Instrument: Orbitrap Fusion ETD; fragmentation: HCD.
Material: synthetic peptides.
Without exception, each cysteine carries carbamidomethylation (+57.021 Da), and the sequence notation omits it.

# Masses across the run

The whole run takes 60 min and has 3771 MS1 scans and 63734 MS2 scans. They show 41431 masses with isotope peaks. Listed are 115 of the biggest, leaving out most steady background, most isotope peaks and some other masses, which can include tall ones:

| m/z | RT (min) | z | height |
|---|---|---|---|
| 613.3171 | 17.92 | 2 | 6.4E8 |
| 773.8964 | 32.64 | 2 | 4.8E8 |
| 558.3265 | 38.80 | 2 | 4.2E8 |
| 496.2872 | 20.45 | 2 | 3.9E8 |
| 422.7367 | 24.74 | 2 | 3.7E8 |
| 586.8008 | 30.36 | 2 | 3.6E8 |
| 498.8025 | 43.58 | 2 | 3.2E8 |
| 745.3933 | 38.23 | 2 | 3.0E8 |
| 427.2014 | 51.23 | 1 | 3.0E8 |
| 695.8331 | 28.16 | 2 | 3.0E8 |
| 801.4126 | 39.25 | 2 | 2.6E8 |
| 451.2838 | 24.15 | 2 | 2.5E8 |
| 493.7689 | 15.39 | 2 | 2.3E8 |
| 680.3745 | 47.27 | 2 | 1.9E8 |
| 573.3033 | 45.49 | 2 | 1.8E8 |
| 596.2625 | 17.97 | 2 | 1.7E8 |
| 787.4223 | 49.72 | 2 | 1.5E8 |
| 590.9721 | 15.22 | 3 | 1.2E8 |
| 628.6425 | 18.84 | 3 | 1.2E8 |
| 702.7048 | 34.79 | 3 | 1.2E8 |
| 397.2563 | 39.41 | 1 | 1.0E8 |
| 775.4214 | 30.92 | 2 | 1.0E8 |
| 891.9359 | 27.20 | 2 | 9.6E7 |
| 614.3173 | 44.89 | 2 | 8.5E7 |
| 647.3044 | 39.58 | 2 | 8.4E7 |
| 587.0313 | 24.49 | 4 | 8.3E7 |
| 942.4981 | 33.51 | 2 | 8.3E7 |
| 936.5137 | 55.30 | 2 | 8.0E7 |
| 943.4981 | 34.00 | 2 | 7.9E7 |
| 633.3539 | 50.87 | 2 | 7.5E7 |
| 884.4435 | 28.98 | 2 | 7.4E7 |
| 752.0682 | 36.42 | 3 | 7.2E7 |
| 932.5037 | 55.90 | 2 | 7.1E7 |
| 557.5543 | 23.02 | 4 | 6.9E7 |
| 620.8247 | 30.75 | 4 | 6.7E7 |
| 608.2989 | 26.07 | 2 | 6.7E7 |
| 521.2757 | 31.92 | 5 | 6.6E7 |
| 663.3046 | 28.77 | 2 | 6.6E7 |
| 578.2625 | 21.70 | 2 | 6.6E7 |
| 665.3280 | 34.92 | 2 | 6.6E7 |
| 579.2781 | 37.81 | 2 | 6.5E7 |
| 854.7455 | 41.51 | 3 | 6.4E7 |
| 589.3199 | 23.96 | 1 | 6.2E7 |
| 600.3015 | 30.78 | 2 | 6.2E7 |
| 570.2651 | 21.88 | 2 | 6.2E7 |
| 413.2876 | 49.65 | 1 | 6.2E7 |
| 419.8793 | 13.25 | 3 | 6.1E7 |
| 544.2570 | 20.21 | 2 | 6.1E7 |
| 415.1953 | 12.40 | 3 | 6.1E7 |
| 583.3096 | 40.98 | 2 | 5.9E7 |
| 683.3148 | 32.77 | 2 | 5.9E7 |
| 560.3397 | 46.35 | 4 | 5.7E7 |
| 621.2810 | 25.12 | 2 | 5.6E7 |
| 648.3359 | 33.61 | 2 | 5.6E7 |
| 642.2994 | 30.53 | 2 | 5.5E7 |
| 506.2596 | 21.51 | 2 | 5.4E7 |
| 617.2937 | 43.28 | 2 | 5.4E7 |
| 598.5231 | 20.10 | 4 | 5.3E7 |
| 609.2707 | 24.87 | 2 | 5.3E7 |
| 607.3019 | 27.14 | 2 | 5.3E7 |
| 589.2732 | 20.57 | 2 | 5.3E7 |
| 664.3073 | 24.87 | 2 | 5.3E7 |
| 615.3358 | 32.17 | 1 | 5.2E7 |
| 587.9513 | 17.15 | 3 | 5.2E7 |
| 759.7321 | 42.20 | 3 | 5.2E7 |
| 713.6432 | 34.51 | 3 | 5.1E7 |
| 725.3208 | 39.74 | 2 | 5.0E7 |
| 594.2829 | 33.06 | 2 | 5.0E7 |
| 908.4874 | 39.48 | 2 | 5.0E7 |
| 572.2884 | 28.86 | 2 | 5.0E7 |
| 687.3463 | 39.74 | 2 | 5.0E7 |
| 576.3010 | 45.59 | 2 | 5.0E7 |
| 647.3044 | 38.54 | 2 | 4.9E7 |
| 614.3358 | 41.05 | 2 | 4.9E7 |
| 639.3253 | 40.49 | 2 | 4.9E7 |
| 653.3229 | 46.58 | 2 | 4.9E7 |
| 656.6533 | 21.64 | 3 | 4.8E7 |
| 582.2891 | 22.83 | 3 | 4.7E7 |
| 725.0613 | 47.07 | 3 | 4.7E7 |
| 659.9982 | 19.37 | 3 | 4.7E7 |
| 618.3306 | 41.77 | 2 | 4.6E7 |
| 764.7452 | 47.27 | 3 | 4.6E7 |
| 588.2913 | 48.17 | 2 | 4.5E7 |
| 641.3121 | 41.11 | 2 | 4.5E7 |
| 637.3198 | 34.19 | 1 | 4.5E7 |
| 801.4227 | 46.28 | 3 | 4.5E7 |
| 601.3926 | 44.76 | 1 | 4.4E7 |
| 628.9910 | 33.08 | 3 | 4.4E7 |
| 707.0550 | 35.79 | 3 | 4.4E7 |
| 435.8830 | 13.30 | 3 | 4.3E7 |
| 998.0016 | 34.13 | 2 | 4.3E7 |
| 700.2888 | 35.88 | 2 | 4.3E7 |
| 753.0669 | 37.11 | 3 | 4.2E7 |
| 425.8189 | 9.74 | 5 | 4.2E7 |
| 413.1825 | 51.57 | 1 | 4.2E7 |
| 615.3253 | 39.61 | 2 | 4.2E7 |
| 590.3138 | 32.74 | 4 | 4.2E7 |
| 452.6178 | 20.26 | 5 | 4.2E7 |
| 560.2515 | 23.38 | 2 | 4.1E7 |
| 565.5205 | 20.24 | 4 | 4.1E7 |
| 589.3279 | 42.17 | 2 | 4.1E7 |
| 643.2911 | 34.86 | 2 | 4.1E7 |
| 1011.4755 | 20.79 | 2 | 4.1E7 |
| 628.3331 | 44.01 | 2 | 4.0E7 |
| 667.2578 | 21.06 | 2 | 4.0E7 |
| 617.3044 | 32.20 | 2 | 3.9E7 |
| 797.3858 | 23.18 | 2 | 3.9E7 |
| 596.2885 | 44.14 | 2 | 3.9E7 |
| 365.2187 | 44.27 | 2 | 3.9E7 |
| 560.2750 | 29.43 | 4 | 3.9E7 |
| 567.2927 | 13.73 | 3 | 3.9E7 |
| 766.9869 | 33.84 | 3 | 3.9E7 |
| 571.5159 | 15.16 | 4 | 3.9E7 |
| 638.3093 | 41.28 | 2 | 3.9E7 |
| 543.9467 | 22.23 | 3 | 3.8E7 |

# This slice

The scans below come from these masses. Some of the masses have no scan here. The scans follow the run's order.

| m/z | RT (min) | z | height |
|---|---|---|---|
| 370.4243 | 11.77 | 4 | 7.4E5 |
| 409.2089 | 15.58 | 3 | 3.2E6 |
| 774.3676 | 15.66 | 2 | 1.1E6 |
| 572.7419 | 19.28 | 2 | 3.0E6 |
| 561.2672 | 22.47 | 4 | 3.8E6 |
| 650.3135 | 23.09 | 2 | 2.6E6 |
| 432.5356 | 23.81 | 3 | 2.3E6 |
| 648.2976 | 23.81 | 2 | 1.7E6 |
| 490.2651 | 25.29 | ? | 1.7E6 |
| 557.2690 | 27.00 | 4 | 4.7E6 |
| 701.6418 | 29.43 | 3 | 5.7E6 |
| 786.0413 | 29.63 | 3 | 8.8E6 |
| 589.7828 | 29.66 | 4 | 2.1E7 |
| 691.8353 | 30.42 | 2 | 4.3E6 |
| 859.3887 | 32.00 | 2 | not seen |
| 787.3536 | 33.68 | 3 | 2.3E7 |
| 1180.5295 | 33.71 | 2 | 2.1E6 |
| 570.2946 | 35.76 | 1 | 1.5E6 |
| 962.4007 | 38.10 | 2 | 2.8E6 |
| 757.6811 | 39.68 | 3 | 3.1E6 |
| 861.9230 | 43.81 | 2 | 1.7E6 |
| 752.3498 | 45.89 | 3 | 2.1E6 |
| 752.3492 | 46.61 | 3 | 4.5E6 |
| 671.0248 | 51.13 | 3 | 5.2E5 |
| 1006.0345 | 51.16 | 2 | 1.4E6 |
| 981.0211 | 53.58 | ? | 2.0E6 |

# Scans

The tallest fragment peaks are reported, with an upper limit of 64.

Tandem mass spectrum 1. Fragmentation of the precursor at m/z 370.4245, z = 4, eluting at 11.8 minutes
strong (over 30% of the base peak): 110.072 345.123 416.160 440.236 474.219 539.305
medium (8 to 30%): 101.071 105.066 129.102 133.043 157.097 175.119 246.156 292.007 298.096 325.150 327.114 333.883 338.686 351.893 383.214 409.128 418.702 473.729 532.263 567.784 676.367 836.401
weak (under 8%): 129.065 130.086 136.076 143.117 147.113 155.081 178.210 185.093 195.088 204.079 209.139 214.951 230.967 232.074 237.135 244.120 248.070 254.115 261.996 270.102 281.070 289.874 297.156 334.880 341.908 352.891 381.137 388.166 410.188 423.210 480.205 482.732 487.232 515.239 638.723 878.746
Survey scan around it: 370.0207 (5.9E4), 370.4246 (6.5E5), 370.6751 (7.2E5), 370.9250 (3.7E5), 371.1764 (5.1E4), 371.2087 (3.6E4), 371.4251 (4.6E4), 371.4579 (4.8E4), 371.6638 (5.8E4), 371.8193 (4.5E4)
Rank 1: PSCAVQCHVGHAR (99%)
Explained peaks:
Q immonium: 101.07
H immonium: 110.07
C(cam) immonium: 133.04
a2: 157.10
y1: 175.12
b2: 185.09
internal GH: 195.09
internal CA-CO: 204.08
internal HV-CO: 209.14
internal CA: 232.07
internal HV: 237.14
y2: 246.16
internal SC: 248.07
internal CH-CO: 270.10
internal CH: 298.10
b3-H2O: 327.11
y6 2+: 338.69
b3: 345.12
y3: 383.21
a4: 388.17
y7-NH3 2+: 410.19
b4: 416.16
y7 2+: 418.70
y4-NH3: 423.21
y4: 440.24
y8-NH3 2+: 474.22
y8 2+: 482.73
y9 2+: 532.26
y5: 539.31
y10 2+: 567.78
y6: 676.37
y7: 836.40

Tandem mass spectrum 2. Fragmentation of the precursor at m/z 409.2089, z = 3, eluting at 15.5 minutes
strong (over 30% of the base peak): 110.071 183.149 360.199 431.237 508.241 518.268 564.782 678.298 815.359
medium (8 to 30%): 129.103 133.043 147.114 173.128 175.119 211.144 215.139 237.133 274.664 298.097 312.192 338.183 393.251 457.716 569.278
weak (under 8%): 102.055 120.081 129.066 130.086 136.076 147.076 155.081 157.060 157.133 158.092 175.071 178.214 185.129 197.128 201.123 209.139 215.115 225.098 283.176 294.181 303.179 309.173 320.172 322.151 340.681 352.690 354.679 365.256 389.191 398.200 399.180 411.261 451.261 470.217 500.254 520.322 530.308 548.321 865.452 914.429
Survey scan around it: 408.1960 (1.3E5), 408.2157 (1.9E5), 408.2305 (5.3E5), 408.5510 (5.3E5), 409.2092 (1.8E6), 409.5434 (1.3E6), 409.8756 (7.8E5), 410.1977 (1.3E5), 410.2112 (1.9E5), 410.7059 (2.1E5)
Rank 1: PITVHCSAGAGR (99%)
Explained peaks:
H immonium: 110.07
internal AG: 129.07
C(cam) immonium: 133.04
y1-NH3: 158.09
internal TV-CO: 173.13
y1: 175.12
a2: 183.15
internal IT-H2O: 197.13
internal TV: 201.12
internal VH-CO: 209.14
b2: 211.14
y2-NH3: 215.12
internal IT: 215.14
internal VH: 237.13
b5 2+: 274.66
b3-H2O: 294.18
internal HC: 298.10
y3: 303.18
b3: 312.19
internal TVH-H2O: 320.17
internal TVH: 338.18
b6 2+: 354.68
y4: 360.20
b7-H2O 2+: 389.19
b4-H2O: 393.25
b7 2+: 398.20
y8-H2O 2+: 399.18
b4: 411.26
y5: 431.24
internal ITVH: 451.26
y9 2+: 457.72
y6-H2O: 500.25
y10 2+: 508.24
y6: 518.27
a5: 520.32
b5-H2O: 530.31
b5: 548.32
y11 2+: 564.78
y7: 678.30
y8: 815.36
y9: 914.43

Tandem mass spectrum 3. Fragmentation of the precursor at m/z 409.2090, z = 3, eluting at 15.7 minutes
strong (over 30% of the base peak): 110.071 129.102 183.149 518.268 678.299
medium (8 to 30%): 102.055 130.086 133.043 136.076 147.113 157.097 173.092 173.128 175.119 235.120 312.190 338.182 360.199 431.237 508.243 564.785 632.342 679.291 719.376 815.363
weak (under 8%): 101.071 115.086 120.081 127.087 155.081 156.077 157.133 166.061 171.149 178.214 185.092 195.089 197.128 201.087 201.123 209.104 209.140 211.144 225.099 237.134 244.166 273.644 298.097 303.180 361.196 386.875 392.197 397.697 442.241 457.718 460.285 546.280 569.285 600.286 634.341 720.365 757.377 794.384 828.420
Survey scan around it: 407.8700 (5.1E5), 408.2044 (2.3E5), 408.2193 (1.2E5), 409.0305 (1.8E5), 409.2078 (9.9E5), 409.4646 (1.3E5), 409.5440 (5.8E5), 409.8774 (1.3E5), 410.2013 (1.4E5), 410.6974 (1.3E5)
The same precursor as scan 2 and at about the same time. Shared peaks include that scan's y4, y5, y6, y7, y8, y9 2+, y10 2+ and y11 2+.
Rank 1: PITVHCSAGAGR (99%)
Explained peaks:
H immonium: 110.07
C(cam) immonium: 133.04
internal TV-CO: 173.13
y1: 175.12
a2: 183.15
internal TV: 201.12
internal VH-CO: 209.14
b2: 211.14
internal VH: 237.13
internal HC: 298.10
y3: 303.18
b3: 312.19
internal TVH: 338.18
y4: 360.20
y4 iso1: 361.20
y5: 431.24
y9 2+: 457.72
y10 2+: 508.24
y6: 518.27
y11 2+: 564.79
y7: 678.30
y7 iso1: 679.29
y8: 815.36

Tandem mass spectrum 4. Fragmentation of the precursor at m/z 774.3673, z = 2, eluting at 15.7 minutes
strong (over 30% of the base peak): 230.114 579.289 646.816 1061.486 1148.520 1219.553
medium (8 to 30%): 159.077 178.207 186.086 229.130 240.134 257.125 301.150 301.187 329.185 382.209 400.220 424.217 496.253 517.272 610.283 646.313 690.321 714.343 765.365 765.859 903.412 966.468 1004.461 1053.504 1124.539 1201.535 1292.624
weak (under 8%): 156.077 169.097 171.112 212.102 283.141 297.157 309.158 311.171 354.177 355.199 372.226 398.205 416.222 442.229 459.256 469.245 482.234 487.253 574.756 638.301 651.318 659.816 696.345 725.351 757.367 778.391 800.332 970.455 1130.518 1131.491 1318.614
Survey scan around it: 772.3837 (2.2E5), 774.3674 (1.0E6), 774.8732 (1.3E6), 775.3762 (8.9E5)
Rank 1: TGAVASGTQEETSGPR (99%)
Explained peaks:
b2: 159.08
internal AV: 171.11
b3-H2O: 212.10
b3: 230.11
a4: 301.19
b4-H2O: 311.17
b4: 329.19
a5: 372.23
b5-H2O: 382.21
b5: 400.22
y4: 416.22
a6: 459.26
b6-H2O: 469.25
b6: 487.25
y5: 517.27
y11 2+: 574.76
y12 2+: 610.28
y6: 646.31
y13 2+: 659.82
precursor-H2O 2+: 765.37
precursor-NH3 2+: 765.86
y8: 903.41
y9: 1004.46
y10: 1061.49
y11-H2O: 1130.52
y11-NH3: 1131.49
y11: 1148.52
b13-H2O: 1201.54
b13: 1219.55
y13: 1318.61

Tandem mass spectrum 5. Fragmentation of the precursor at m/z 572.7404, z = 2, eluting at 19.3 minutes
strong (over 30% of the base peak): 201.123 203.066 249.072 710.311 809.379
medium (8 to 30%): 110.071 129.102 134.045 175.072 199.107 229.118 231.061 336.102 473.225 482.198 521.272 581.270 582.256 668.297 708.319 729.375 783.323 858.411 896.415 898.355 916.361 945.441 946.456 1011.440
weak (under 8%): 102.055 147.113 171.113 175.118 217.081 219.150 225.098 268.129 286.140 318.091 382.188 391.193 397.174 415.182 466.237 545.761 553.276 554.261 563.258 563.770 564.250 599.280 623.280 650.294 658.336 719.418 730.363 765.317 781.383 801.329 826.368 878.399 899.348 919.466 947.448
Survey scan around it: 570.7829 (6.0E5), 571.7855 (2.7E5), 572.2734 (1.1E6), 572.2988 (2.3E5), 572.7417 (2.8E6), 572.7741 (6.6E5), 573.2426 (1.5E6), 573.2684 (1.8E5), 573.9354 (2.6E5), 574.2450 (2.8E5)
Rank 1: DLDTHQVSDD (99%)
Explained peaks:
H immonium: 110.07
y1: 134.05
internal SD-CO: 175.07
a2: 201.12
internal SD: 203.07
internal DT: 217.08
b2: 229.12
y2-H2O: 231.06
y2: 249.07
y3-H2O: 318.09
y3: 336.10
internal THQV: 466.24
internal DTHQ: 482.20
a5: 554.26
b5: 582.26
b6: 710.31
a7: 781.38
y7-H2O: 783.32
y7: 801.33
b7: 809.38
b8-H2O: 878.40
b8: 896.42
y8-H2O: 898.36
y8-NH3: 899.35
y8: 916.36
b9: 1011.44

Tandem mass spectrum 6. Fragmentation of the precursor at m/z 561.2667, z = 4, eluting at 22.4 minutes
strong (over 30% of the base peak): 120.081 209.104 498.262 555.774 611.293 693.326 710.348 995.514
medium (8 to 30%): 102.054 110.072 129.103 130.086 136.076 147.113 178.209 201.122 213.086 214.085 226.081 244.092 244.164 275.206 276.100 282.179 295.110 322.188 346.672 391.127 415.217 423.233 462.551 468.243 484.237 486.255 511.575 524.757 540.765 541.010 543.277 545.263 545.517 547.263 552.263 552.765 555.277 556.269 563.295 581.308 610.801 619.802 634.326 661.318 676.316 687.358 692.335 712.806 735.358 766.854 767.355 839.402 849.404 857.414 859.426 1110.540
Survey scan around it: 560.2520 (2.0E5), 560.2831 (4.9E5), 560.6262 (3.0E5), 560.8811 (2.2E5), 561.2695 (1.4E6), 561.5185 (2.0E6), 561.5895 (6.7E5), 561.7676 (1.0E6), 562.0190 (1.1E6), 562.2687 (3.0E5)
Rank 1: AHLTGTEFM[+15.9949]QDPDEEHLKK (99%)
Explained peaks:
E immonium: 102.05
H immonium: 110.07
F immonium: 120.08
y1-H2O: 129.10
y1-NH3: 130.09
y1: 147.11
b2: 209.10
internal DP: 213.09
internal QD: 244.09
y2: 275.21
internal M[+15.9949]Q: 276.10
internal FM[+15.9949]: 295.11
b3: 322.19
b7-H2O 2+: 346.67
internal M[+15.9949]QD: 391.13
b4: 423.23
y11 3+: 462.55
y8 2+: 498.26
y12 3+: 511.58
precursor-CH4SO 4+: 545.26
precursor-CH4SO 4+ iso1: 545.52
y9-NH3 2+: 547.26
y9 2+: 555.77
y9 2+ iso1: 556.27
b6-H2O: 563.30
b6: 581.31
y10-H2O 2+: 610.80
y10-NH3 2+: 611.29
y10 2+: 619.80
y11-CH4SO 2+: 661.32
b7-H2O: 692.34
y11 2+: 693.33
b7: 710.35
y12 2+: 766.85
y12 2+ iso1: 767.36
b8-H2O: 839.40
b8: 857.41
y8: 995.51
y9: 1110.54

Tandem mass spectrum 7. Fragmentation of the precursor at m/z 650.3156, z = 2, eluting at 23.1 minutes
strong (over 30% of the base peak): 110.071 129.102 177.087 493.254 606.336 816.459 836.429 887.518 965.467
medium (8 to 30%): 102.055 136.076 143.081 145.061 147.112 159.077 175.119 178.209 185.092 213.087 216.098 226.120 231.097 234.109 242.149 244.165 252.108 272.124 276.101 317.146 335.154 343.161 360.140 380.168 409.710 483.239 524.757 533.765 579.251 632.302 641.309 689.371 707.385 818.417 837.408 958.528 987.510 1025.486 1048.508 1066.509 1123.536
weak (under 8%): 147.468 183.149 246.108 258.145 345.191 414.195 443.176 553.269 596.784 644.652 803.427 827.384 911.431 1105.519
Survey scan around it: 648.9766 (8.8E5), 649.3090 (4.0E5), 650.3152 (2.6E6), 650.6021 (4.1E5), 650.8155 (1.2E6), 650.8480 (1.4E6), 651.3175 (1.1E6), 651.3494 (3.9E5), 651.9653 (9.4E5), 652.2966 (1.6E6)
Rank 1: HNQIITEETGSA (99%)
Explained peaks:
E immonium: 102.06
H immonium: 110.07
internal GS: 145.06
y2-H2O: 159.08
y2: 177.09
internal TE-H2O: 213.09
y3-H2O: 216.10
internal TE: 231.10
y3: 234.11
internal QI: 242.15
internal TGS: 246.11
b2: 252.11
y4-H2O: 317.15
y4: 335.15
b6-H2O 2+: 345.19
internal TEE: 360.14
b3: 380.17
b7-H2O 2+: 409.71
b8 2+: 483.24
b4: 493.25
b9-H2O 2+: 524.76
b9 2+: 533.77
b10-H2O 2+: 553.27
b11-H2O 2+: 596.78
b5: 606.34
precursor-H2O 2+: 641.31
b6-H2O: 689.37
b6: 707.39
b7-H2O: 818.42
b7: 836.43
b8: 965.47
y10: 1048.51
b9: 1066.51
b10-H2O: 1105.52
b10: 1123.54

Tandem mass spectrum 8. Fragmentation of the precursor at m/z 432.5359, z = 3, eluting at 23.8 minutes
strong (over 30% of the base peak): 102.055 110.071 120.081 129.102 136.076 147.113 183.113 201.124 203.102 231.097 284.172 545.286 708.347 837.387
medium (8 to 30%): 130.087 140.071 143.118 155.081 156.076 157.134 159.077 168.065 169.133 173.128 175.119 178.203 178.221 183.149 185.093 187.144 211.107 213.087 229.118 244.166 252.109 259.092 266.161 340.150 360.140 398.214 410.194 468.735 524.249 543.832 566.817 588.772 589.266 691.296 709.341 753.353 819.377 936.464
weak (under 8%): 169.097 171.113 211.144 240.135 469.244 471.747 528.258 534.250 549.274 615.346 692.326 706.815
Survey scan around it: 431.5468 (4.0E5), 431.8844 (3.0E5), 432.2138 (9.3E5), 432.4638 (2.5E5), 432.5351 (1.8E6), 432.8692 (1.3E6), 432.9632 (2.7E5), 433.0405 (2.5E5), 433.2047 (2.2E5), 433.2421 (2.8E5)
Rank 1: TEEVEYFNHK (99%)
Explained peaks:
E immonium: 102.06
H immonium: 110.07
F immonium: 120.08
y1-H2O: 129.10
y1-NH3: 130.09
Y immonium: 136.08
y1: 147.11
internal EV-CO: 201.12
a2: 203.10
internal EV-H2O: 211.11
b2-H2O: 213.09
internal EV: 229.12
b2: 231.10
internal NH: 252.11
internal EE: 259.09
y2-H2O: 266.16
y2: 284.17
b3: 360.14
y3: 398.21
y6-H2O 2+: 410.19
y7 2+: 468.74
y7 2+ iso1: 469.24
y8-H2O 2+: 524.25
y4-NH3: 528.26
y4: 545.29
y9-H2O 2+: 588.77
y9-NH3 2+: 589.27
y5: 708.35
y5 iso1: 709.34
y6-H2O: 819.38
y6: 837.39
y7: 936.46

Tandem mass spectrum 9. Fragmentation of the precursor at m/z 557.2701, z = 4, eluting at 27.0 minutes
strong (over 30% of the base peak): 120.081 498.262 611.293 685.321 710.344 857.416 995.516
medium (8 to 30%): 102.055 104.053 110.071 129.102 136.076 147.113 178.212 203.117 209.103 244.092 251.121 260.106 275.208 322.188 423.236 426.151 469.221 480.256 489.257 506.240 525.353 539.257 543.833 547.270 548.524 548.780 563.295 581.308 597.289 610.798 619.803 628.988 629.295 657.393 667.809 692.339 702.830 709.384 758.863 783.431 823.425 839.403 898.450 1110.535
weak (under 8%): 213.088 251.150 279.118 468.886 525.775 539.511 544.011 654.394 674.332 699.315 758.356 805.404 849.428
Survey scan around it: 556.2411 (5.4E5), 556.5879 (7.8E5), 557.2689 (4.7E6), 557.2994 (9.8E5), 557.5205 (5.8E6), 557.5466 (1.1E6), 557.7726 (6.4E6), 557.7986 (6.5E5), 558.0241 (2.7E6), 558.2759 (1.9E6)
Relative to scan 6, this peptide measures about 15.99 Da lighter. Shared peaks include that scan's b7, b8, y1, y2, y8, y8 2+, y9 and y10 2+. Moved by the same mass, divided by the ion's charge: that scan's y11 2+ to 685.32, y12 2+ to 758.86, y12 3+ to 506.24.
Rank 1: AHLTGTEFMQDPDEEHLKK (99%)
Explained peaks:
E immonium: 102.06
M immonium: 104.05
H immonium: 110.07
F immonium: 120.08
y1-H2O: 129.10
y1: 147.11
b4-H2O 2+: 203.12
b2: 209.10
internal DP: 213.09
internal QD: 244.09
internal FM-CO: 251.12
internal HL: 251.15
internal MQ: 260.11
y2: 275.21
internal FM: 279.12
b3: 322.19
b4: 423.24
b5: 480.26
y8-H2O 2+: 489.26
y8 2+: 498.26
y12 3+: 506.24
y4: 525.35
y18 4+: 539.51
y9-NH3 2+: 547.27
b6-H2O: 563.30
b6: 581.31
y10-H2O 2+: 610.80
y10-NH3 2+: 611.29
y10 2+: 619.80
y5: 654.39
y11 2+: 685.32
b7-H2O: 692.34
b7: 710.34
y12 2+: 758.86
y6: 783.43
b8-H2O: 839.40
b8: 857.42
y7: 898.45
y8: 995.52
y9: 1110.54

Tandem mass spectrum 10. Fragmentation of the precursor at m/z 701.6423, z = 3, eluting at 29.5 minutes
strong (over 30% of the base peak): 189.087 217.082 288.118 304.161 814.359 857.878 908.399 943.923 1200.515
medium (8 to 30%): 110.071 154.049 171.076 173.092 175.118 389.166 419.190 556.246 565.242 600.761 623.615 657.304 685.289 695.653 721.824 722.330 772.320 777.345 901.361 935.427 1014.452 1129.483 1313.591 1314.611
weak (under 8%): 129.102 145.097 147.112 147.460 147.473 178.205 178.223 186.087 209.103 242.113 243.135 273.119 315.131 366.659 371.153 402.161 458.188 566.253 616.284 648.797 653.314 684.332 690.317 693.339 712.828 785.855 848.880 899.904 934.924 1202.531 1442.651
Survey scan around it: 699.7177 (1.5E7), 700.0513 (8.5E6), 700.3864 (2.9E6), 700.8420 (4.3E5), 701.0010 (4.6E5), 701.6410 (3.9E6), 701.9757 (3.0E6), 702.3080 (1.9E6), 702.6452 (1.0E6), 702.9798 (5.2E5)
Rank 1: SEATSGQELADLESEHDER (99%)
Explained peaks:
H immonium: 110.07
internal AT-CO: 145.10
internal AT: 173.09
y1: 175.12
internal GQ: 186.09
a2: 189.09
b2: 217.08
internal EL: 243.14
internal SGQ: 273.12
b3: 288.12
y2: 304.16
internal GQE: 315.13
b4-H2O: 371.15
b4: 389.17
y3-NH3: 402.16
y3: 419.19
b5-H2O: 458.19
y4: 556.25
y9 2+: 565.24
y10 2+: 600.76
y11-NH3 2+: 648.80
y11 2+: 657.30
y5: 685.29
y12-H2O 2+: 712.83
y12 2+: 721.82
y12 2+ iso1: 722.33
y6: 772.32
y13-NH3 2+: 777.35
y13 2+: 785.86
y14 2+: 814.36
y15-H2O 2+: 848.88
y15 2+: 857.88
y16-NH3 2+: 899.90
y7: 901.36
y16 2+: 908.40
y17-H2O 2+: 934.92
y17 2+: 943.92
y8: 1014.45
y9: 1129.48
y10: 1200.52
y11: 1313.59
y11 iso1: 1314.61
y12: 1442.65

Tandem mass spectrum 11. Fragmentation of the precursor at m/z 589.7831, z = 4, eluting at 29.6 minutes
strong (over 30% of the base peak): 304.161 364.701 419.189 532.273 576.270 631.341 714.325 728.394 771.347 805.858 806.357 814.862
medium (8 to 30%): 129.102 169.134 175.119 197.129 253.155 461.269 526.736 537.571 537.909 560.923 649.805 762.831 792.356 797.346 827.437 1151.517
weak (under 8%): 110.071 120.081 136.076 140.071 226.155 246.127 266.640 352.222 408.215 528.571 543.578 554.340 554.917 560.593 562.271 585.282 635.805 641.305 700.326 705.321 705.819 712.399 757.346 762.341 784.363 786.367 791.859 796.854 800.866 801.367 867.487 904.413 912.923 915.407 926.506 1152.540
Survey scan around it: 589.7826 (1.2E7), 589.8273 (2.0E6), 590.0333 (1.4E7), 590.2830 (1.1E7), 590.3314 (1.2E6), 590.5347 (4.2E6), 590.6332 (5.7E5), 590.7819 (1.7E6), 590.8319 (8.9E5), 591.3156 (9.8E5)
Rank 1: KPSTEGGEEHVFENSPVLDER (99%)
Explained peaks:
H immonium: 110.07
F immonium: 120.08
internal PV-CO: 169.13
y1: 175.12
internal PV: 197.13
b2: 226.16
y4 2+: 266.64
y2: 304.16
y6 2+: 364.70
y7 2+: 408.22
y3: 419.19
b10 2+: 526.74
y4: 532.27
b15 3+: 543.58
b11 2+: 576.27
precursor-H2O 4+: 585.28
y5: 631.34
b12 2+: 649.81
b13-H2O 2+: 705.32
b13-NH3 2+: 705.82
b13 2+: 714.33
y6: 728.39
b14-H2O 2+: 762.34
b14-NH3 2+: 762.83
b14 2+: 771.35
b8: 786.37
b15-H2O 2+: 805.86
b15-NH3 2+: 806.36
b15 2+: 814.86
b17-NH3 2+: 904.41
b17 2+: 912.92
b9: 915.41

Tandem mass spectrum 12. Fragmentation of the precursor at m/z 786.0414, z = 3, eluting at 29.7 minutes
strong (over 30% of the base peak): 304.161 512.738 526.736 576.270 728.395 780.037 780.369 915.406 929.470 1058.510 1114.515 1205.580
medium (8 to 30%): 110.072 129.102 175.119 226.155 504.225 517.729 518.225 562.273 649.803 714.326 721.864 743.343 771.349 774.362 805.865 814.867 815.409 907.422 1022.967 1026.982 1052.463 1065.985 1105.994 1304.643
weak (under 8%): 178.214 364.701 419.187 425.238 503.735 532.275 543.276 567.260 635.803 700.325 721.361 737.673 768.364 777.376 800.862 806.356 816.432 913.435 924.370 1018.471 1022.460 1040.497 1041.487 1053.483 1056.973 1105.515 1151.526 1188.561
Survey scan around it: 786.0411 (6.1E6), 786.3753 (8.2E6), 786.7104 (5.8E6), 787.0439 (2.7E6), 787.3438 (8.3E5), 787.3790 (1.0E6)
Same neutral mass as scan 11, in a different charge state and at about the same time. Recurring here: scan 11's b14 2+, b15 2+, y1, y2, y3, y4, y6 and y6 2+.
Rank 1: KPSTEGGEEHVFENSPVLDER (99%)
Explained peaks:
H immonium: 110.07
y1: 175.12
b2: 226.16
y2: 304.16
y6 2+: 364.70
y3: 419.19
internal PVLD: 425.24
b10-H2O 2+: 517.73
b10-NH3 2+: 518.23
b10 2+: 526.74
y4: 532.28
b5: 543.28
b11-H2O 2+: 567.26
b11 2+: 576.27
b12 2+: 649.80
b13 2+: 714.33
y12 2+: 721.36
y12 2+ iso1: 721.86
y6: 728.40
y20 3+: 743.34
b14 2+: 771.35
precursor-H2O 3+: 780.04
precursor-NH3 3+: 780.37
b15-H2O 2+: 805.87
b15-NH3 2+: 806.36
b15 2+: 814.87
y16 2+: 907.42
b9: 915.41
y8: 929.47
b19-NH3 2+: 1018.47
y18 2+: 1022.46
y18 2+ iso1: 1022.97
b19 2+: 1026.98
y9-H2O: 1040.50
y9-NH3: 1041.49
b10: 1052.46
b10 iso1: 1053.48
y19-H2O 2+: 1056.97
y9: 1058.51
y19 2+: 1065.99
y20-H2O 2+: 1105.52
y20-NH3 2+: 1105.99
y20 2+: 1114.52
b11: 1151.53
y10-NH3: 1188.56
y10: 1205.58
y11: 1304.64

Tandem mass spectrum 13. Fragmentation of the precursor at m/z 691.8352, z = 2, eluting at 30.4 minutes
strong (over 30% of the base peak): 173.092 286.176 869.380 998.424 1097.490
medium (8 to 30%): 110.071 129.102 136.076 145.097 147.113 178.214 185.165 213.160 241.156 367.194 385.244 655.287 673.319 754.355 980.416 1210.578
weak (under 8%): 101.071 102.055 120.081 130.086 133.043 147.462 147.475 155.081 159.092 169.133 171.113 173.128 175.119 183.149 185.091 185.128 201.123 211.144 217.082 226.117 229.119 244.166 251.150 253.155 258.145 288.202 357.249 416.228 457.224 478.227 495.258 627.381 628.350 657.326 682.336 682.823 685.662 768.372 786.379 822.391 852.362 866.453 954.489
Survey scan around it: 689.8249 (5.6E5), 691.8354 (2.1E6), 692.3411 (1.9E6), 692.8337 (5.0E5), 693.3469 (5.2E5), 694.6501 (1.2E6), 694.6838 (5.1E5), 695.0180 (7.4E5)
Rank 1: TALVEDVCQGYK (99%)
Explained peaks:
Q immonium: 101.07
E immonium: 102.06
y1-H2O: 129.10
y1-NH3: 130.09
C(cam) immonium: 133.04
Y immonium: 136.08
a2: 145.10
y1: 147.11
b2-H2O: 155.08
b2: 173.09
internal AL: 185.13
internal LV-CO: 185.17
internal VE-CO: 201.12
internal LV: 213.16
internal VE: 229.12
b3: 286.18
a4: 357.25
y3: 367.19
b4: 385.24
internal LVED: 457.22
y4-NH3: 478.23
y4: 495.26
y5: 655.29
precursor-H2O 2+: 682.82
y6: 754.36
y7-NH3: 852.36
y7: 869.38
y8-H2O: 980.42
y8: 998.42
y9: 1097.49
y10: 1210.58

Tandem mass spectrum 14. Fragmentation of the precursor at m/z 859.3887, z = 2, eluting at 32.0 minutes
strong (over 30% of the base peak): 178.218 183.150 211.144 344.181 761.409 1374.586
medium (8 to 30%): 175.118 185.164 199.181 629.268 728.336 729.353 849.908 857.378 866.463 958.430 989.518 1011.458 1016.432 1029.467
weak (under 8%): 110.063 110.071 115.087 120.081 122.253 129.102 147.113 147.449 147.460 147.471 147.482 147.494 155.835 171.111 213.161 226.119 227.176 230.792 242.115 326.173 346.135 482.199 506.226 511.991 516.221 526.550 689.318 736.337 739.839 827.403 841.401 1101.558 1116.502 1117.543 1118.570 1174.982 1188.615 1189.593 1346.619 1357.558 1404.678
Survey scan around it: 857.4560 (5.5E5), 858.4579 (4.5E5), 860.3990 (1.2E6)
Rank 1: NTHEFVETASSGNPLD (99%)
Explained peaks:
H immonium: 110.07
F immonium: 120.08
internal PL-CO: 183.15
internal PL: 211.14
y3-H2O: 326.17
y3: 344.18
internal SSGN: 346.14
b4: 482.20
b9-H2O 2+: 506.23
b5: 629.27
y7: 689.32
b6: 728.34
b14 2+: 736.34
b7: 857.38
b8: 958.43
b9-H2O: 1011.46
b9: 1029.47
b10: 1116.50
b13-NH3: 1357.56
b13: 1374.59

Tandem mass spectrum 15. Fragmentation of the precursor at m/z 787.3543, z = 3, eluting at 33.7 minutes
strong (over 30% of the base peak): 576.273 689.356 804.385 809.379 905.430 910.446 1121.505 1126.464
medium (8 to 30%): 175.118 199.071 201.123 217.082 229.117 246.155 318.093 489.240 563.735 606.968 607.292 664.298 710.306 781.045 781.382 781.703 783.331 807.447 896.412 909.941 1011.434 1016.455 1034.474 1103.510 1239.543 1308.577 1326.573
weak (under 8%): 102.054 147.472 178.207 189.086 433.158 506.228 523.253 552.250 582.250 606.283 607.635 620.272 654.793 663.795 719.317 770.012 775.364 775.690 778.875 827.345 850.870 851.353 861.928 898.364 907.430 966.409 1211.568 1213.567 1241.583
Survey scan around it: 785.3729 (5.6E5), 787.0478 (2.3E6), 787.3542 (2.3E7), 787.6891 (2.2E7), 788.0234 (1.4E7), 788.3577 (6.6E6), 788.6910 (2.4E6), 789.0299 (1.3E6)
Against scan 5, the neutral mass is about 1215.57 Da heavier. Shared peaks include that scan's b2, b5, b6, b7, b8 and b9.
Rank 1: DLDTHQVSDDLSETDISNEAR (99%)
Explained peaks:
E immonium: 102.05
y1: 175.12
internal DT-CO: 189.09
internal DT-H2O: 199.07
a2: 201.12
internal DT: 217.08
b2: 229.12
y2: 246.16
internal SDD: 318.09
internal SETD: 433.16
y4: 489.24
b9 2+: 506.23
y10-H2O 2+: 552.25
b10 2+: 563.74
y5: 576.27
b5: 582.25
b11 2+: 620.27
b12-H2O 2+: 654.79
b12 2+: 663.80
b12 2+ iso1: 664.30
y6: 689.36
b6: 710.31
b13-H2O 2+: 719.32
a7: 781.38
y7: 804.39
b7: 809.38
b15-H2O 2+: 827.35
b8: 896.41
y8: 905.43
b9: 1011.43
y9-H2O: 1016.46
y9: 1034.47
y10: 1121.51
b10: 1126.46
b11: 1239.54
b12-H2O: 1308.58
b12: 1326.57

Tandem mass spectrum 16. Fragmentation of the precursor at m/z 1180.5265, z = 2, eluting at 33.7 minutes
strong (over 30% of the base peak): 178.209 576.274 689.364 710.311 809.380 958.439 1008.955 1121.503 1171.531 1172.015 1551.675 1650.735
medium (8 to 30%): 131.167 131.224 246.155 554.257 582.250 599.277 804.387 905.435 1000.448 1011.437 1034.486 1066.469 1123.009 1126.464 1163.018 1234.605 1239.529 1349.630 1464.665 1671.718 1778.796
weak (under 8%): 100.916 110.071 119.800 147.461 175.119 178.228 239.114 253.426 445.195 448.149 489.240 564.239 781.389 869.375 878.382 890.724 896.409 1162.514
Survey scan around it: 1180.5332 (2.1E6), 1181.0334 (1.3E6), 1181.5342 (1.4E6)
The same neutral mass as scan 15, in a different charge state and at about the same time. The peaks in common include scan 15's y2, y4, y5, y6, y7, y8, y9 and y10.
Rank 1: DLDTHQVSDDLSETDISNEAR (99%)
Explained peaks:
H immonium: 110.07
y1: 175.12
internal TH: 239.11
y2: 246.16
b4: 445.20
y4: 489.24
a5: 554.26
b5-H2O: 564.24
y5: 576.27
b5: 582.25
y6: 689.36
b6: 710.31
a7: 781.39
y7: 804.39
b7: 809.38
b8-H2O: 878.38
b8: 896.41
y8: 905.44
y17 2+: 958.44
y18-NH3 2+: 1000.45
y18 2+: 1008.96
b9: 1011.44
y9: 1034.49
y19 2+: 1066.47
y10: 1121.50
y20 2+: 1123.01
b10: 1126.46
precursor-H2O 2+: 1171.53
precursor-NH3 2+: 1172.02
y11: 1234.61
b11: 1239.53
y12: 1349.63
y13: 1464.67
y14: 1551.68
y15: 1650.74
b15: 1671.72
y16: 1778.80

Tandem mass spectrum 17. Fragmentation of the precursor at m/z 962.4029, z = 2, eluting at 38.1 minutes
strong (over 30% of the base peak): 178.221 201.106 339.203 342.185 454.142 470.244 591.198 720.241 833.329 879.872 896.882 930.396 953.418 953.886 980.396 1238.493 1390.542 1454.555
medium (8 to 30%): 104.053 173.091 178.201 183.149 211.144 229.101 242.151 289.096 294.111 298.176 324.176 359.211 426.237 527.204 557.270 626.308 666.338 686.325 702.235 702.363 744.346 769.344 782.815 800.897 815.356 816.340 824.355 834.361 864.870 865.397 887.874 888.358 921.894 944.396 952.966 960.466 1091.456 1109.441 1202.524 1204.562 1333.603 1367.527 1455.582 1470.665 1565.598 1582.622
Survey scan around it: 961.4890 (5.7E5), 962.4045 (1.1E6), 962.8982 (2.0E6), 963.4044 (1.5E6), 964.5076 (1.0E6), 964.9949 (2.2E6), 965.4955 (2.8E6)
Rank 1: MPLQSEEEFIEHCQM[+15.9949] (50%); alternatively MPLQSEEEFLEHCQM[+15.9949] (50%)
Explained peaks, taking the likeliest candidate:
M immonium: 104.05
internal PL-CO: 183.15
a2: 201.11
internal PL: 211.14
b2: 229.10
internal LQ: 242.15
internal CQ: 289.10
y2: 294.11
b3-H2O: 324.18
internal PLQ: 339.20
b3: 342.19
internal PLQS: 426.24
y3: 454.14
b4: 470.24
y4-CH4SO: 527.20
b5: 557.27
y4: 591.20
b6: 686.33
y5-H2O: 702.24
y5: 720.24
y12-H2O 2+: 782.82
b7: 815.36
y6: 833.33
y14-CH4SO 2+: 864.87
b14 2+: 879.87
y14-H2O 2+: 887.87
y14-NH3 2+: 888.36
y14 2+: 896.88
precursor-CH4SO 2+: 930.40
b8: 944.40
precursor-NH3 2+: 953.89
y7: 980.40
b9: 1091.46
y8: 1109.44
b10: 1204.56
y9: 1238.49
b11: 1333.60
y10: 1367.53
y11-CH4SO: 1390.54
y11: 1454.56
y11 iso1: 1455.58
b12: 1470.67
y12-NH3: 1565.60
y12: 1582.62

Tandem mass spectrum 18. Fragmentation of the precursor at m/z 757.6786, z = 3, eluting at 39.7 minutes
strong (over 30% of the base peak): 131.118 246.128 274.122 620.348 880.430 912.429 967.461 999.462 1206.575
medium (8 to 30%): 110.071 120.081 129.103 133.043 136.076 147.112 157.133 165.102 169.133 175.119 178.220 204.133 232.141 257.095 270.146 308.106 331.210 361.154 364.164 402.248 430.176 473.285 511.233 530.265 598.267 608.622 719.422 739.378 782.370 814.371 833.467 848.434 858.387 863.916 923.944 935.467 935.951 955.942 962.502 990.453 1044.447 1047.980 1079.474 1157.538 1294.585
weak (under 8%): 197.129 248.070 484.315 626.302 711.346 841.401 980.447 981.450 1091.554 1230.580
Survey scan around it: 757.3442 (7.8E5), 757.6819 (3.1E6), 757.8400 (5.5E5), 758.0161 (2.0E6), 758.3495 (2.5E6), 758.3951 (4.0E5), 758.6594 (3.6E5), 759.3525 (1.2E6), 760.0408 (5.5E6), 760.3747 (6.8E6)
Rank 1: LCSSPVSM[+15.9949]VHLADM[+15.9949]LSFCGK (99%)
Explained peaks:
H immonium: 110.07
F immonium: 120.08
y1-H2O: 129.10
C(cam) immonium: 133.04
y1: 147.11
internal PV-CO: 169.13
internal PV: 197.13
y2: 204.13
a2: 246.13
internal CS: 248.07
b2: 274.12
internal FC: 308.11
b3: 361.15
y3: 364.16
b4-H2O: 430.18
y4: 511.23
internal PVSM[+15.9949]V: 530.27
y5: 598.27
b6-H2O: 626.30
y6: 711.35
y14-CH4SO 2+: 782.37
y14 2+: 814.37
y7: 858.39
y15 2+: 863.92
y16-CH4SO 2+: 880.43
y16 2+: 912.43
y17-CH4SO 2+: 923.94
y17 2+: 955.94
y18-CH4SO 2+: 967.46
y9-CH4SO: 980.45
y9-CH4SO iso1: 981.45
y18-H2O 2+: 990.45
y18 2+: 999.46
y9: 1044.45
y19 2+: 1079.47
y10: 1157.54
y11-CH4SO: 1230.58
y11: 1294.59

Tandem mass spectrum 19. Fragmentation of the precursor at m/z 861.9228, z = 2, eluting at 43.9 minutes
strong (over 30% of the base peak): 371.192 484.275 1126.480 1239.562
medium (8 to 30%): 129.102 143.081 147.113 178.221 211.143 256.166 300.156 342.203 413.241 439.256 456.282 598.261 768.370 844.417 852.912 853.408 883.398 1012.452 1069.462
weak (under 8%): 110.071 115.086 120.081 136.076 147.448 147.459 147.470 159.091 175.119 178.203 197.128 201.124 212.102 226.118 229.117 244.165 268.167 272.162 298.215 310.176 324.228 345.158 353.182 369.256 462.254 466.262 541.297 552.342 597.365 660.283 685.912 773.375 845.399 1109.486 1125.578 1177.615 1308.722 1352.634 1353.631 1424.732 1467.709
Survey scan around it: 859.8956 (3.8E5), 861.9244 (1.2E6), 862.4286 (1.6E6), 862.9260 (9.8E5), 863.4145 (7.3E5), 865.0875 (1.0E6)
Rank 1: AALDLLGGEDGLCQYK (99%)
Explained peaks:
a2: 115.09
y1-H2O: 129.10
Y immonium: 136.08
b2: 143.08
y1: 147.11
internal LD-CO: 201.12
internal LD: 229.12
b3: 256.17
internal ALD: 300.16
y2: 310.18
internal LDL: 342.20
b4-H2O: 353.18
b4: 371.19
internal ALDL: 413.24
a5: 456.28
b5-H2O: 466.26
b5: 484.28
b6: 597.37
y4: 598.26
y6: 768.37
precursor-H2O 2+: 852.91
precursor-NH3 2+: 853.41
y7: 883.40
y8: 1012.45
y9: 1069.46
b12: 1125.58
y10: 1126.48
y11: 1239.56
y12: 1352.63
y12 iso1: 1353.63

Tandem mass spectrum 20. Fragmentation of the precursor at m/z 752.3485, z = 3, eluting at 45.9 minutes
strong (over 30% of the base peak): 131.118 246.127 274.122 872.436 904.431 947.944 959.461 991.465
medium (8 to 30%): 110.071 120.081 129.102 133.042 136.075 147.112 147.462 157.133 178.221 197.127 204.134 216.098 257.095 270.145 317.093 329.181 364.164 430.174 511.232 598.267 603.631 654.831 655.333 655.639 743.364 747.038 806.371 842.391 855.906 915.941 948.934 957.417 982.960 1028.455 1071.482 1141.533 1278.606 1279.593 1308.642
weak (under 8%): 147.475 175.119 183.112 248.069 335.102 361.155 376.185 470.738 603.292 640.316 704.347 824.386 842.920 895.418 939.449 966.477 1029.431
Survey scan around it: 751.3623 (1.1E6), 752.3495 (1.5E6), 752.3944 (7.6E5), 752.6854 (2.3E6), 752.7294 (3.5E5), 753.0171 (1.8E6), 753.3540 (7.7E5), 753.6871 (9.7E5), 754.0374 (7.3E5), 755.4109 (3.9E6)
Against scan 18, the neutral mass is about 15.99 Da lighter. Shared peaks include scan 18's b2, b3, y1, y2, y3, y4 and y5. Shifted by that mass, divided by the ion's charge: scan 18's y7 to 842.39, y9 to 1028.46, y10 to 1141.53, y11 to 1278.61, y14 2+ to 806.37.
Rank 1: LCSSPVSM[+15.9949]VHLADMLSFCGK (99%)
Explained peaks:
H immonium: 110.07
F immonium: 120.08
y1-H2O: 129.10
C(cam) immonium: 133.04
y1: 147.11
internal PV: 197.13
y2: 204.13
a2: 246.13
internal CS: 248.07
b2: 274.12
internal CSS-H2O: 317.09
internal CSS: 335.10
b3: 361.16
y3: 364.16
b4-H2O: 430.17
y4: 511.23
y5: 598.27
y14 2+: 806.37
y7-H2O: 824.39
y7: 842.39
y15 2+: 855.91
y16-CH4SO 2+: 872.44
y16-H2O 2+: 895.42
y16 2+: 904.43
y17-CH4SO 2+: 915.94
y17 2+: 947.94
y8: 957.42
y18-CH4SO 2+: 959.46
y18 2+: 991.47
y9: 1028.46
y19 2+: 1071.48
y10: 1141.53
y11: 1278.61
y11 iso1: 1279.59

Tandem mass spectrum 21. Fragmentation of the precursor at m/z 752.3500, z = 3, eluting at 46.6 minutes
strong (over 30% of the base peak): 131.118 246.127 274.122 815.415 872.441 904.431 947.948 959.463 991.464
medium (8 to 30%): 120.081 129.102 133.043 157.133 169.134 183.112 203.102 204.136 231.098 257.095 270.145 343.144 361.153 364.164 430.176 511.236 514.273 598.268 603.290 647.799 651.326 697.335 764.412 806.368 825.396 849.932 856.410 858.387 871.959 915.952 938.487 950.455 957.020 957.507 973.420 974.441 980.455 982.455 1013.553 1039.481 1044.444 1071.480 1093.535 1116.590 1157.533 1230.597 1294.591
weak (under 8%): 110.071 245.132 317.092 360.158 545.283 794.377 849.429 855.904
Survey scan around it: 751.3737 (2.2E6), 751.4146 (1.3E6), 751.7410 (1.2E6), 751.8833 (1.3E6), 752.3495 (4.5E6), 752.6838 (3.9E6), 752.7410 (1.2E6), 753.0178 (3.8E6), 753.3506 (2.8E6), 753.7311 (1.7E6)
The same precursor as scan 20. A modification may sit on another residue here, which would move the fragments between the two sites. Shared peaks include that scan's y4, y5, y14 2+, y15 2+, y16 2+, y17 2+, y18 2+ and y19 2+.
Rank 1: LCSSPVSMVHLADM[+15.9949]LSFCGK (99%)
Explained peaks:
H immonium: 110.07
F immonium: 120.08
y1-H2O: 129.10
C(cam) immonium: 133.04
y2: 204.14
a2: 246.13
b2: 274.12
b3-H2O: 343.14
b3: 361.15
y3: 364.16
b4-H2O: 430.18
y4: 511.24
internal PVSMV: 514.27
y5: 598.27
y11 2+: 647.80
internal PVSMVH: 651.33
y12 2+: 697.34
y7-CH4SO: 794.38
y14 2+: 806.37
y15 2+: 855.90
y15 2+ iso1: 856.41
y7: 858.39
y16-CH4SO 2+: 872.44
y16 2+: 904.43
y17-CH4SO 2+: 915.95
y17 2+: 947.95
y18-CH4SO 2+: 959.46
y8: 973.42
y9-CH4SO: 980.46
y18-H2O 2+: 982.46
y18 2+: 991.46
y19-CH4SO 2+: 1039.48
y9: 1044.44
y19 2+: 1071.48
y10-CH4SO: 1093.54
y10: 1157.53
y11-CH4SO: 1230.60
y11: 1294.59

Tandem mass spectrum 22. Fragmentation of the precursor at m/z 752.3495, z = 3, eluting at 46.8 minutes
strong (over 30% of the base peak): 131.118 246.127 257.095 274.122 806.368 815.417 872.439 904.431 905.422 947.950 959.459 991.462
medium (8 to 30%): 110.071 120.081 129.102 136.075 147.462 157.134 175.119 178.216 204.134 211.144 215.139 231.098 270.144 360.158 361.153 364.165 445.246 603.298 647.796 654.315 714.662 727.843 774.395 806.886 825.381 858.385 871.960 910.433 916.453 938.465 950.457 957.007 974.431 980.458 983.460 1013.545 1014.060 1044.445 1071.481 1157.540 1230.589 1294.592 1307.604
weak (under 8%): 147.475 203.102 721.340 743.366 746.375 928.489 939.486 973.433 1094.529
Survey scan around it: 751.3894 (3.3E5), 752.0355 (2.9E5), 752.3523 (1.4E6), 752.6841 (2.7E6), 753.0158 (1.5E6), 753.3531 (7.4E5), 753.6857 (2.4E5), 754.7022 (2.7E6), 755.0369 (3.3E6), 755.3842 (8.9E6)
Same precursor as scan 21 and at about the same time. Recurring here: scan 21's y10, y11, y11 2+, y14 2+, y16 2+, y17 2+, y18 2+ and y19 2+.
Rank 1: LCSSPVSMVHLADM[+15.9949]LSFCGK (99%)
Explained peaks:
H immonium: 110.07
F immonium: 120.08
y1-H2O: 129.10
y2: 204.13
a2: 246.13
b2: 274.12
b3: 361.15
y3: 364.17
y11 2+: 647.80
y19 3+: 714.66
y14 2+: 806.37
y7: 858.39
y16-CH4SO 2+: 872.44
y16 2+: 904.43
y17 2+: 947.95
y18-CH4SO 2+: 959.46
y9-CH4SO: 980.46
y18 2+: 991.46
y9: 1044.45
y19 2+: 1071.48
y10: 1157.54
y11-CH4SO: 1230.59
y11: 1294.59

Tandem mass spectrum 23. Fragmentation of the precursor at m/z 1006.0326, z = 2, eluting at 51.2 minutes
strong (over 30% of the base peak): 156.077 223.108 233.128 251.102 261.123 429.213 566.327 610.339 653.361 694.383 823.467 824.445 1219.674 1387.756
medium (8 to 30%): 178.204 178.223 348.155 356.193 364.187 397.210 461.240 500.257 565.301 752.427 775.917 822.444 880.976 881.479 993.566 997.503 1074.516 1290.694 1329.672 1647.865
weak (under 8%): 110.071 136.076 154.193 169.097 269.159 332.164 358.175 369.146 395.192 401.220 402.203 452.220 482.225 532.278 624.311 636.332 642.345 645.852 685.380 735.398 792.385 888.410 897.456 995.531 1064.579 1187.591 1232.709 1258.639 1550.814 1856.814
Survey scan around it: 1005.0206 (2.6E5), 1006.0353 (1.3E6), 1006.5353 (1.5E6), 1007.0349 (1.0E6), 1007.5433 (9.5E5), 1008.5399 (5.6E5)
Rank 1: SYLPYPAPEGIAVSPLSLH (99%)
Explained peaks:
H immonium: 110.07
Y immonium: 136.08
y1: 156.08
internal PA: 169.10
a2: 223.11
internal PY-CO: 233.13
b2: 251.10
internal PY: 261.12
y2: 269.16
internal YPA: 332.16
y3: 356.19
internal PYP: 358.18
b3: 364.19
internal PAPE: 395.19
internal PEGI: 397.21
internal PYPA: 429.21
internal PAPEG: 452.22
b4: 461.24
internal PAPEGI: 565.30
y5: 566.33
y12 2+: 610.34
b5: 624.31
y13 2+: 645.85
y6: 653.36
y14-H2O 2+: 685.38
y14 2+: 694.38
y7: 752.43
y15 2+: 775.92
b7: 792.39
y8: 823.47
y16 2+: 824.45
y17 2+: 880.98
y10: 993.57
precursor-NH3 2+: 997.50
y12: 1219.67
y13: 1290.69
y14: 1387.76
y15: 1550.81
y16: 1647.87

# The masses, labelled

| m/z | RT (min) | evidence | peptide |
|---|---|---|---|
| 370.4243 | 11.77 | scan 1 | PSCAVQCHVGHAR |
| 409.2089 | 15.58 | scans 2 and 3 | PITVHCSAGAGR |
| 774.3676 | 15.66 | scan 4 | TGAVASGTQEETSGPR |
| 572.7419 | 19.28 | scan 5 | DLDTHQVSDD |
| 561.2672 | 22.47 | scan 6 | AHLTGTEFM[+15.9949]QDPDEEHLKK |
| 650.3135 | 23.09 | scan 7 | HNQIITEETGSA |
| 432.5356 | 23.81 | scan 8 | TEEVEYFNHK |
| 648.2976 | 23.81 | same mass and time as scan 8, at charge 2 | TEEVEYFNHK |
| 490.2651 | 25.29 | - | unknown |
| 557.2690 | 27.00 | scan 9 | AHLTGTEFMQDPDEEHLKK |
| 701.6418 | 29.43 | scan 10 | SEATSGQELADLESEHDER |
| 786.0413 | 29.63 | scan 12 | KPSTEGGEEHVFENSPVLDER |
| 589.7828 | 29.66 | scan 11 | KPSTEGGEEHVFENSPVLDER |
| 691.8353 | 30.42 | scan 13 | TALVEDVCQGYK |
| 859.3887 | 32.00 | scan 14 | NTHEFVETASSGNPLD |
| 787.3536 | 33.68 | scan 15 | DLDTHQVSDDLSETDISNEAR |
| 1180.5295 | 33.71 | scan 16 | DLDTHQVSDDLSETDISNEAR |
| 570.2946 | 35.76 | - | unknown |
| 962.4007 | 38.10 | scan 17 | MPLQSEEEFIEHCQM[+15.9949] (I or L uncertain) |
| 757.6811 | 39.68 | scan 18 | LCSSPVSM[+15.9949]VHLADM[+15.9949]LSFCGK |
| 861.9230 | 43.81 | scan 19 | AALDLLGGEDGLCQYK |
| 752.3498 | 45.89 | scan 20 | LCSSPVSM[+15.9949]VHLADMLSFCGK |
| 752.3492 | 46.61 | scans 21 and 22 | LCSSPVSMVHLADM[+15.9949]LSFCGK |
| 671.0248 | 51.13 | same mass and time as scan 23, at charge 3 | SYLPYPAPEGIAVSPLSLH |
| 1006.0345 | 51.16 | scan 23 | SYLPYPAPEGIAVSPLSLH |
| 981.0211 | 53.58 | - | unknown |